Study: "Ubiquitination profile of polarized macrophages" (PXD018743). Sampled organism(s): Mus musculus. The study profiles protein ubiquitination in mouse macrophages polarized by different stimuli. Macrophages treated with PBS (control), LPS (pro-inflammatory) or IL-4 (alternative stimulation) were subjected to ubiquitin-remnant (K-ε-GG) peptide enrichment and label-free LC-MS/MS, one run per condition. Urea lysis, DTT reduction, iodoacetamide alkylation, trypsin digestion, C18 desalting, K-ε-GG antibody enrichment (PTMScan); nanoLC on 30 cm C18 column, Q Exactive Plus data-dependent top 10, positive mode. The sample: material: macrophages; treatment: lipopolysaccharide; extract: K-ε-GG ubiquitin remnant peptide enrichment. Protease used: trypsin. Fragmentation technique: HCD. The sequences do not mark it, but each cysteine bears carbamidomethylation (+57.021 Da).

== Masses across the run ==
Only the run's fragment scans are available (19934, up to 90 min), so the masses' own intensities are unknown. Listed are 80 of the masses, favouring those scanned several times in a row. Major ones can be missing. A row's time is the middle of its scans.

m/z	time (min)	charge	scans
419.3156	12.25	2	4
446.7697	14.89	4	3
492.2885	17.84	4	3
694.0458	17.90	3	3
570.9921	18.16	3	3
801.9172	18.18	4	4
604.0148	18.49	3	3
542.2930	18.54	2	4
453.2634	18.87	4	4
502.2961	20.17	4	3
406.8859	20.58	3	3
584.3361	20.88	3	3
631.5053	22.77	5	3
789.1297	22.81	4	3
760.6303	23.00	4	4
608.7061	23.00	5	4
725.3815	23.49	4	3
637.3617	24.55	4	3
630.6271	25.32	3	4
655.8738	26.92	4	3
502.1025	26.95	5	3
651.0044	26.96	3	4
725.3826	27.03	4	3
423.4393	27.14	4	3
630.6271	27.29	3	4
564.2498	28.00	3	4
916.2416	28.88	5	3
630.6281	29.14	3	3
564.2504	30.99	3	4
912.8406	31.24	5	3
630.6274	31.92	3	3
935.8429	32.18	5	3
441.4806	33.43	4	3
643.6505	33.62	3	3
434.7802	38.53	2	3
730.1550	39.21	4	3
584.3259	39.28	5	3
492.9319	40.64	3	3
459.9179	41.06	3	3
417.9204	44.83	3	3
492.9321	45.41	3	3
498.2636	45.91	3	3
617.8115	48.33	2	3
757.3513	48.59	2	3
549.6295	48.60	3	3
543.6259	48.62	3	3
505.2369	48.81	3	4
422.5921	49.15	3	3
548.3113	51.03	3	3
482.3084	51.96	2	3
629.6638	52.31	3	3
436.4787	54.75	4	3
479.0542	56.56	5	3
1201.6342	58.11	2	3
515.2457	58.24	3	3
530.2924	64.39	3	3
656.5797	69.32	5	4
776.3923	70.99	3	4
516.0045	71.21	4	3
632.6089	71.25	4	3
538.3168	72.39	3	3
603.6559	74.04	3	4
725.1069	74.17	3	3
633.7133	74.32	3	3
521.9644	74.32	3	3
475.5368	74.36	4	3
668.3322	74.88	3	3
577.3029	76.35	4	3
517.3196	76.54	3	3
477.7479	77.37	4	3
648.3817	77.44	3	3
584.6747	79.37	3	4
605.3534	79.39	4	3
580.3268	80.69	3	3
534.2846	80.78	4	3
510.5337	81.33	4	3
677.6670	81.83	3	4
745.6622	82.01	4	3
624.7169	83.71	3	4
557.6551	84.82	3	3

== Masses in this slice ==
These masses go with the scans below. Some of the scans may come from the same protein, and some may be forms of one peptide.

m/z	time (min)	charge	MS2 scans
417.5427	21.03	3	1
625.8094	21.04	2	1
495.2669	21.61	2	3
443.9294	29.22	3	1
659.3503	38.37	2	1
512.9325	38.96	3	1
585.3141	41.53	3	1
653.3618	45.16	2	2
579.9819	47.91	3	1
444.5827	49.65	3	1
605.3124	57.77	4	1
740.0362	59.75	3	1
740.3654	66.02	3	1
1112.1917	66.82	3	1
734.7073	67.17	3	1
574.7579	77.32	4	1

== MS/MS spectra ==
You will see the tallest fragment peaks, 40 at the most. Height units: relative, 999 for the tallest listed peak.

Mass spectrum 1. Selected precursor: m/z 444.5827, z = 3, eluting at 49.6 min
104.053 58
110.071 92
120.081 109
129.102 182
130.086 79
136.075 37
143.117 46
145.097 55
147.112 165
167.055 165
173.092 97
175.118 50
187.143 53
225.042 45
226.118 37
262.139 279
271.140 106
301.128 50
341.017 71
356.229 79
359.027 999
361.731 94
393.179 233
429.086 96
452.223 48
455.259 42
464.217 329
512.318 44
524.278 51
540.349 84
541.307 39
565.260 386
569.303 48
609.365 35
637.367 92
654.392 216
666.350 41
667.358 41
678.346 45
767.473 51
Fragment assignments: 104.053: imm M; 129.102: y1-H2O; 130.086: y1-NH3; 145.097: internal TA-CO; 147.112: y1; 173.092: internal TA; 262.139: y2; 356.229: b2; 393.179: y3; 464.217: y4; 540.349: b4; 541.307: internal K[GG]LAN; 565.260: y5; 637.367: b5-NH3; 654.392: b5; 678.346: y6; 767.473: b6
Candidates, best first:
* IK[GG]LANITAMDK 99%

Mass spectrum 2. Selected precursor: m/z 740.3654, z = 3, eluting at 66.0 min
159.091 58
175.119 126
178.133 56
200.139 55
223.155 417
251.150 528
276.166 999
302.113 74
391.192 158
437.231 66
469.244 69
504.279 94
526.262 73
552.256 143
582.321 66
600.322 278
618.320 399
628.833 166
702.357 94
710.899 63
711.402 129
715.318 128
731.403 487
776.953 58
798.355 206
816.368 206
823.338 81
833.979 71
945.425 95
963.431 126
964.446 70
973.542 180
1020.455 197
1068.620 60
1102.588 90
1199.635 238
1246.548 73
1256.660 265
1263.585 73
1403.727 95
Fragment assignments: 159.091: imm W; 175.119: y1; 223.155: a2; 251.150: b2; 276.166: y2; 302.113: internal WD; 391.192: y3; 437.231: b3; 469.244: internal PEK[GG]; 504.279: y4; 526.262: internal GPEK[GG]; 552.256: b4; 582.321: internal PEK[GG]L; 600.322: y9^2+; 618.320: y5; 628.833: y10^2+; 715.318: b5; 731.403: y6; 798.355: b6-H2O; 816.368: b6; 945.425: b7-H2O; 963.431: b7; 973.542: y7; 1020.455: b8; 1102.588: y8; 1199.635: y9; 1246.548: b10; 1256.660: y10; 1403.727: y11
Candidates, best first:
* HLWDYTFGPEK[GG]LNIDTR 99%

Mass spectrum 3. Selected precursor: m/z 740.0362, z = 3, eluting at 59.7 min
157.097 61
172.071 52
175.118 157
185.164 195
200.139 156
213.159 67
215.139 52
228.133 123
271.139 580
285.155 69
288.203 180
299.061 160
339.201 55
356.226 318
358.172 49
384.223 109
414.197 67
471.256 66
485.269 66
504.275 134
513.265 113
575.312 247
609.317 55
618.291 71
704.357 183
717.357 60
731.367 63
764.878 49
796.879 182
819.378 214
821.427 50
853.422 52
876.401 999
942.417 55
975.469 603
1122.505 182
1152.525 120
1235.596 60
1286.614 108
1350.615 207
Fragment assignments: 157.097: b2; 172.071: internal GN; 175.118: y1; 200.139: internal NI-CO; 228.133: internal NI; 271.139: b3; 285.155: internal GNI; 288.203: y2; 356.226: a4; 358.172: internal K[GG]D; 384.223: b4; 414.197: internal GNIE; 471.256: internal IK[GG]D; 485.269: a5; 504.275: y4; 513.265: b5; 575.312: y5; 609.317: b6-NH3; 618.291: internal K[GG]DLM[Oxidation]; 704.357: y6; 764.878: y13-CH4SO^2+; 796.879: y13^2+; 819.378: y7; 821.427: y14-CH4SO^2+; 853.422: y14^2+; 876.401: y8; 975.469: y9; 1122.505: y10; 1235.596: y11; 1286.614: y12-CH4SO; 1350.615: y12
Candidates, best first:
* VGNIEIK[GG]DLM[Oxidation]VGDEASELR 99%

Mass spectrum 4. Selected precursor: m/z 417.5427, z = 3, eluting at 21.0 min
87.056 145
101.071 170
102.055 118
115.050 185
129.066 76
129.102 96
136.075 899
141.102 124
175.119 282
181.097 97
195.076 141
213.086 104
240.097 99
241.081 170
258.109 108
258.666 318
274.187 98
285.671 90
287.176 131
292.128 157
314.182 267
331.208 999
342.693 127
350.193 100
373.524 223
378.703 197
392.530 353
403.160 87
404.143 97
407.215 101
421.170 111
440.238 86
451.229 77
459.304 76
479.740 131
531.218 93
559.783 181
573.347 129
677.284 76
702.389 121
Fragment assignments: 101.071: a1; 102.055: imm E; 136.075: imm Y; 175.119: y1; 240.097: b2-H2O; 241.081: b2-NH3; 258.109: b2; 274.187: y2; 287.176: y4^2+; 292.128: internal YQ; 314.182: y3-NH3; 331.208: y3; 342.693: y5-H2O^2+; 403.160: b3-H2O; 404.143: b3-NH3; 407.215: y6-NH3^2+; 421.170: b3; 531.218: b4-H2O; 573.347: y4; 702.389: y5
Candidates, best first:
* QEYQEK[GG]GVR 99%

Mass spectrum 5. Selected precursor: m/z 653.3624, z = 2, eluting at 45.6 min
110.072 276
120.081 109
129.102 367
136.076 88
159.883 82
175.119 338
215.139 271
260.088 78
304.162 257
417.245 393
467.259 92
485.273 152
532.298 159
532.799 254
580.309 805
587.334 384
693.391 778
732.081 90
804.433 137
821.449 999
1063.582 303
Fragment assignments: 136.076: imm Y; 175.119: y1; 215.139: a2; 304.162: y2; 417.245: y3; 467.259: b3-H2O; 485.273: b3; 532.298: y7^2+; 580.309: y4; 693.391: y5; 804.433: y6-NH3; 821.449: y6; 1063.582: y7
Candidates, best first:
* ELK[GG]QLYLER 99%

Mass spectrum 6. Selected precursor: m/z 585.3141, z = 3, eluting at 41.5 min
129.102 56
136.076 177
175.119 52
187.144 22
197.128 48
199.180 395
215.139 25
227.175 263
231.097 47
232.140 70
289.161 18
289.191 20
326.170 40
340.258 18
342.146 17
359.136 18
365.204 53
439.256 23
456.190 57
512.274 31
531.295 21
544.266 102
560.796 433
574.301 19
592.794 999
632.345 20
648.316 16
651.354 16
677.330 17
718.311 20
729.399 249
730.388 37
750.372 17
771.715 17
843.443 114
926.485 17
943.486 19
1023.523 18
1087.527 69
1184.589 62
Fragment assignments: 175.119: y1; 187.144: internal LT-CO; 197.128: internal LT-H2O; 199.180: a2; 215.139: internal LT; 227.175: b2; 231.097: internal TE; 289.161: y2; 340.258: b3; 342.146: internal PPM[Oxidation]; 359.136: internal PM[Oxidation]N; 365.204: y5^2+; 456.190: internal PPM[Oxidation]N; 531.295: y3; 544.266: y8^2+; 560.796: y9-CH4SO^2+; 592.794: y9^2+; 632.345: y4; 648.316: y10-H2O^2+; 729.399: y5; 843.443: y6; 1087.527: y8; 1184.589: y9
Candidates, best first:
* ILLTEPPM[Oxidation]NPTK[GG]NR 99%

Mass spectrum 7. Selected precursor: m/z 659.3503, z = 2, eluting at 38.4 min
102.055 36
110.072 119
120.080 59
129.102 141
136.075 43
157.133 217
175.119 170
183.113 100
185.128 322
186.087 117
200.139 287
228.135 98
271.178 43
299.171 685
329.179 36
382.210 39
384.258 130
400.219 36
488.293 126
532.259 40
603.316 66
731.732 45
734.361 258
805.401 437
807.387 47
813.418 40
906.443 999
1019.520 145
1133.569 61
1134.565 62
Fragment assignments: 157.133: a2; 175.119: y1; 185.128: b2; 186.087: internal AN; 200.139: internal NI-CO; 228.135: internal NI; 271.178: a3; 299.171: b3; 329.179: internal NIT; 400.219: internal ANIT; 488.293: y3; 603.316: y4; 734.361: y5; 805.401: y6; 906.443: y7; 1019.520: y8; 1133.569: y9; 1134.565: y9 isotope
Candidates, best first:
* LANITAMDK[GG]AR 99%

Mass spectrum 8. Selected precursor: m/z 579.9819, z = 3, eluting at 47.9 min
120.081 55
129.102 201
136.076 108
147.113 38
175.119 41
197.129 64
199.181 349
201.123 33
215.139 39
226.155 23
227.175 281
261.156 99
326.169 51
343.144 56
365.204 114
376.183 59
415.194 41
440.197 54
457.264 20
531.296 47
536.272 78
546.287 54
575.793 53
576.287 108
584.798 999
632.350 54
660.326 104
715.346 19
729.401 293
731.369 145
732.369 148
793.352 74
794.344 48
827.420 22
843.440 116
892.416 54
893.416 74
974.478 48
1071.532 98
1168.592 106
Relative to scan 6, the neutral mass is about 16.00 Da lighter. Shared peaks include scan 6's b2, y1, y3, y4, y5, y5^2+ and y6. Shifted by that mass, divided by the ion's charge: scan 6's y8 to 1071.532, y8^2+ to 536.272, y9 to 1168.592, y9^2+ to 584.798.
Fragment assignments: 175.119: y1; 197.129: internal LT-H2O; 199.181: a2; 215.139: internal LT; 227.175: b2; 343.144: internal PMN; 365.204: y5^2+; 440.197: internal PPMN; 457.264: internal LLTE; 531.296: y3; 536.272: y8^2+; 575.793: y9-H2O^2+; 576.287: y9-NH3^2+; 584.798: y9^2+; 632.350: y4; 729.401: y5; 843.440: y6; 974.478: y7; 1071.532: y8; 1168.592: y9
Candidates, best first:
* ILLTEPPMNPTK[GG]NR 99%

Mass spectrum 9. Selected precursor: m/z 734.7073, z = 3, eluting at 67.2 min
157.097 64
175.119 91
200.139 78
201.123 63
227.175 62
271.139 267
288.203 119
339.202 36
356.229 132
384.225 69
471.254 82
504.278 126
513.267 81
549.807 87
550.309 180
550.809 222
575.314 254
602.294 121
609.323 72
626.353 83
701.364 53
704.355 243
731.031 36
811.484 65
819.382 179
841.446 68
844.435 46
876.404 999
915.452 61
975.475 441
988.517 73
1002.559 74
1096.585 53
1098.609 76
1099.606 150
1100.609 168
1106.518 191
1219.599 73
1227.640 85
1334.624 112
Relative to scan 3, the neutral mass is about 15.99 Da lighter. Recurring here: scan 3's y1, y2, y4, y5, y6, y7, y8 and y9. Moved by the same mass: that scan's y10 to 1106.518, y11 to 1219.599, y12 to 1334.624.
Fragment assignments: 157.097: b2; 175.119: y1; 271.139: b3; 288.203: y2; 356.229: a4; 384.225: b4; 471.254: internal IK[GG]D; 504.278: y4; 513.267: b5; 575.314: y5; 602.294: internal K[GG]DLM; 609.323: b6-NH3; 626.353: b6; 704.355: y6; 819.382: y7; 876.404: y8; 975.475: y9; 1106.518: y10; 1219.599: y11; 1227.640: b10; 1334.624: y12
Candidates, best first:
* VGNIEIK[GG]DLMVGDEASELR 99%

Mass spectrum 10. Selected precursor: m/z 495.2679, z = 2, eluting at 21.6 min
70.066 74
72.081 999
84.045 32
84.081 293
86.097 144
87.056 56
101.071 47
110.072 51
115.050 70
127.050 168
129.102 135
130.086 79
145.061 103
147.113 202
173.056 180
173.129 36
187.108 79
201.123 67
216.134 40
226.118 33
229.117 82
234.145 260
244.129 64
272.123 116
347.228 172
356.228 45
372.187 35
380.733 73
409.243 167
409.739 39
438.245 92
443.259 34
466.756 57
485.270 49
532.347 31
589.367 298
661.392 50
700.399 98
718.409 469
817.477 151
Fragment assignments: 72.081: imm V; 84.045: imm E-H2O; 84.081: imm K-NH3; 86.097: imm L/I; 129.102: y1-H2O; 130.086: y1-NH3; 145.061: a2; 147.113: y1; 173.056: b2; 173.129: internal LS-CO; 201.123: internal LS; 216.134: y2-H2O; 229.117: internal VE; 234.145: y2; 244.129: a3; 272.123: b3; 347.228: y3; 356.228: internal K[GG]L; 372.187: internal EK[GG]; 409.243: y6^2+; 443.259: internal K[GG]LS; 466.756: y7^2+; 485.270: internal EK[GG]L; 589.367: y4; 700.399: y5-H2O; 718.409: y5; 817.477: y6
Candidates, best first:
* GDVEK[GG]LSK 99%

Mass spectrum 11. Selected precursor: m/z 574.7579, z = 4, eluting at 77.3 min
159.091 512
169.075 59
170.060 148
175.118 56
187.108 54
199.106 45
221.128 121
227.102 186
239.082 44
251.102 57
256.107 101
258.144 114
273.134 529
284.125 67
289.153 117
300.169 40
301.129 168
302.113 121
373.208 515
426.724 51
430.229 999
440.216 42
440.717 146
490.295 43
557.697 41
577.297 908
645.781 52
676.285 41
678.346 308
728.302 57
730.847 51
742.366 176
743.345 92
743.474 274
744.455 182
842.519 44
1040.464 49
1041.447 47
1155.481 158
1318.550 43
Fragment assignments: 159.091: imm W; 187.108: y3^2+; 199.106: internal PE-CO; 227.102: internal PE; 258.144: y2-H2O; 273.134: a2; 284.125: internal GPE; 289.153: y5^2+; 300.169: internal LW; 301.129: b2; 302.113: internal WD; 373.208: y3; 430.229: y4; 577.297: y5; 678.346: y6; 728.302: b10^2+
Candidates, best first:
* NWDDMK[GG]HLWDYTFGPEK 90%

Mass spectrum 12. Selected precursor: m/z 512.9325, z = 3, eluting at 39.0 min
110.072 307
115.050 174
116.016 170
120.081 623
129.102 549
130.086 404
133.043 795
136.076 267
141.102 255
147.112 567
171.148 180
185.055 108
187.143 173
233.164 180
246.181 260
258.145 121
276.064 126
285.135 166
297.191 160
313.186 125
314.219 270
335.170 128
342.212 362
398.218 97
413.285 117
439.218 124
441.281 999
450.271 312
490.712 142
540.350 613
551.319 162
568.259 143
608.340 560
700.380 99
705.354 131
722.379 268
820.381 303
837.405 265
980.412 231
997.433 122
Fragment assignments: 120.081: imm F; 129.102: y1-H2O; 130.086: y1-NH3; 133.043: imm C(cam); 147.112: y1; 246.181: y2; 276.064: internal CD; 314.219: a2; 342.212: b2; 413.285: a3; 441.281: b3; 450.271: y4; 490.712: y9-NH3^2+; 540.350: b4; 551.319: y5; 608.340: y6; 700.380: b5; 705.354: y7-NH3; 722.379: y7; 820.381: y8-NH3; 837.405: y8; 980.412: y9-NH3; 997.433: y9
Candidates, best first:
* K[GG]VVVCDNGTGFVK 99%

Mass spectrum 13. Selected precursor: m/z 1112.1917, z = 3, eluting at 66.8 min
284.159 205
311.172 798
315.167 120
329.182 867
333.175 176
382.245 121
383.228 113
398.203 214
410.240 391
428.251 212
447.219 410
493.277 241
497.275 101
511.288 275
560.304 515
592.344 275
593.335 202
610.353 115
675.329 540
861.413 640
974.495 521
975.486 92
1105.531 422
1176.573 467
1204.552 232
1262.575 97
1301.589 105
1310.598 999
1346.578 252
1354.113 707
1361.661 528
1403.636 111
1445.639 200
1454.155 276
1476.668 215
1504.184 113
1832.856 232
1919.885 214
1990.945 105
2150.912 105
Fragment assignments: nothing assigned
Candidates, best first: unidentified

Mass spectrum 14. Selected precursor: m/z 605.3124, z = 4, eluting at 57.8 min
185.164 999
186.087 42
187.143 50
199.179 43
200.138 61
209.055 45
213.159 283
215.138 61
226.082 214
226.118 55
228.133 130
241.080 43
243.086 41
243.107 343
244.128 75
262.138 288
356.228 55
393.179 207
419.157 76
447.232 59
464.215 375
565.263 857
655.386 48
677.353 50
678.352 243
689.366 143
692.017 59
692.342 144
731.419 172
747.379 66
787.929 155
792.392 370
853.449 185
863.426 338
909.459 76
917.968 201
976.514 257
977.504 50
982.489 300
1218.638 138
Against scan 1, the neutral mass is about 1086.49 Da heavier. The peaks in common include scan 1's y2, y3, y4, y5 and y6.
Fragment assignments: 185.164: a2; 186.087: internal AN; 187.143: internal IT-CO; 200.138: internal LN-CO; 213.159: b2; 215.138: internal IT; 228.133: internal LN; 243.107: internal NQ; 244.128: y2-H2O; 262.138: y2; 356.228: internal IK[GG]; 393.179: y3; 419.157: internal TAMD; 464.215: y4; 565.263: y5; 678.352: y6; 787.929: y13^2+; 792.392: y7; 853.449: y14^2+; 863.426: y8; 909.459: y15-NH3^2+; 917.968: y15^2+; 976.514: y9; 982.489: y16^2+; 1218.638: y10
Candidates, best first:
* VLNQEEMDKIK[GG]LANITAMDK 65%
* VLNQEEMDK[GG]IKLANITAMDK 30%

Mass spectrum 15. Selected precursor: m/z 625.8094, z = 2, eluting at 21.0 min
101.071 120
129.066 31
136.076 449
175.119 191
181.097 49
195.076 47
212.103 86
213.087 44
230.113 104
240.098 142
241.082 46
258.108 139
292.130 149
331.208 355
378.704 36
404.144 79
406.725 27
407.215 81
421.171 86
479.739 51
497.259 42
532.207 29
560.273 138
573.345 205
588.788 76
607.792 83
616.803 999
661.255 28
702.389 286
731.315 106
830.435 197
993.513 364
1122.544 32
The same neutral mass as scan 4, at another charge and at about the same time. The peaks in common include that scan's b2, b3, y1, y3, y4 and y5.
Fragment assignments: 101.071: a1; 136.076: imm Y; 175.119: y1; 230.113: a2; 240.098: b2-H2O; 241.082: b2-NH3; 258.108: b2; 292.130: internal YQ; 331.208: y3; 404.144: b3-NH3; 406.725: y6-H2O^2+; 407.215: y6-NH3^2+; 421.171: b3; 497.259: y7^2+; 532.207: b4-NH3; 573.345: y4; 616.803: p-H2O^2+; 702.389: y5; 993.513: y7; 1122.544: y8
Candidates, best first:
* QEYQEK[GG]GVR 99%

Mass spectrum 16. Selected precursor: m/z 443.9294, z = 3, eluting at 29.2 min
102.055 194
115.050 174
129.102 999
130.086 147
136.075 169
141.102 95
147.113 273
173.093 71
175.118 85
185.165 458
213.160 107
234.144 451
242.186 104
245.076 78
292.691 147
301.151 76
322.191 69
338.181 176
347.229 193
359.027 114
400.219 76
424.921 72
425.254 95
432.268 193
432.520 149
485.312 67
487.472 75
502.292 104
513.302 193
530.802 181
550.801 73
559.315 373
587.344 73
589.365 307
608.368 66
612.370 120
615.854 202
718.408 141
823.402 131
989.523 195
Against scan 10, this peptide measures about 340.25 Da heavier. The peaks in common include scan 10's y1, y2, y3, y4 and y5. Shifted by that mass: that scan's b2 to 513.302 (b5 here), b3 to 612.370 (b6 here).
Fragment assignments: 102.055: imm E; 129.102: y1-H2O; 130.086: y1-NH3; 147.113: y1; 185.165: a2; 213.160: b2; 234.144: y2; 242.186: internal LK; 301.151: internal KGD; 347.229: y3; 400.219: internal KGDV; 513.302: b5; 550.801: y9-NH3^2+; 559.315: y9^2+; 589.365: y4; 612.370: b6; 615.854: y10^2+; 718.408: y5; 989.523: y8
Candidates, best first:
* VLKGDVEK[GG]LSK 99%

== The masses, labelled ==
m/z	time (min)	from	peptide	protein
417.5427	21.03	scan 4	QEYQEK[GG]GVR	Actr2
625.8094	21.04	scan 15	QEYQEK[GG]GVR	Actr2
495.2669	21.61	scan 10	GDVEK[GG]LSK	Actr2
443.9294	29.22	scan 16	VLKGDVEK[GG]LSK	Actr2
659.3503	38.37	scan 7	LANITAMDK[GG]AR	Casp1
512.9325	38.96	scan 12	K[GG]VVVCDNGTGFVK	Actr2
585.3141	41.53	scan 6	ILLTEPPM[Oxidation]NPTK[GG]NR	Actr2
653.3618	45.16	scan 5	ELK[GG]QLYLER	Actr2
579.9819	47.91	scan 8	ILLTEPPMNPTK[GG]NR	Actr2
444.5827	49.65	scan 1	IK[GG]LANITAMDK	Casp1
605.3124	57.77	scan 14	VLNQEEMDKIK[GG]LANITAMDK (site uncertain)	Casp1
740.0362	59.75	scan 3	VGNIEIK[GG]DLM[Oxidation]VGDEASELR	Actr2
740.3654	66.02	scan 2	HLWDYTFGPEK[GG]LNIDTR	Actr2
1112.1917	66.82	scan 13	unknown	-
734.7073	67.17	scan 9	VGNIEIK[GG]DLMVGDEASELR	Actr2
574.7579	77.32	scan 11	NWDDMK[GG]HLWDYTFGPEK	Actr2

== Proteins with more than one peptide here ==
- Scans 1, 7 and 14: 3 peptides of Caspase-1 (Casp1, P29452). These scans cover residues 34-55 of its 402 residues.
- Scans 2, 3, 4, 5, 6, 8, 9, 10, 11, 12, 15 and 16: 9 peptides of Actin-related protein 2 (Actr2, P61161). These scans cover residues 7-19, 47-65, 81-103, 107-120, 320-339 and 376-384 of its 394 residues.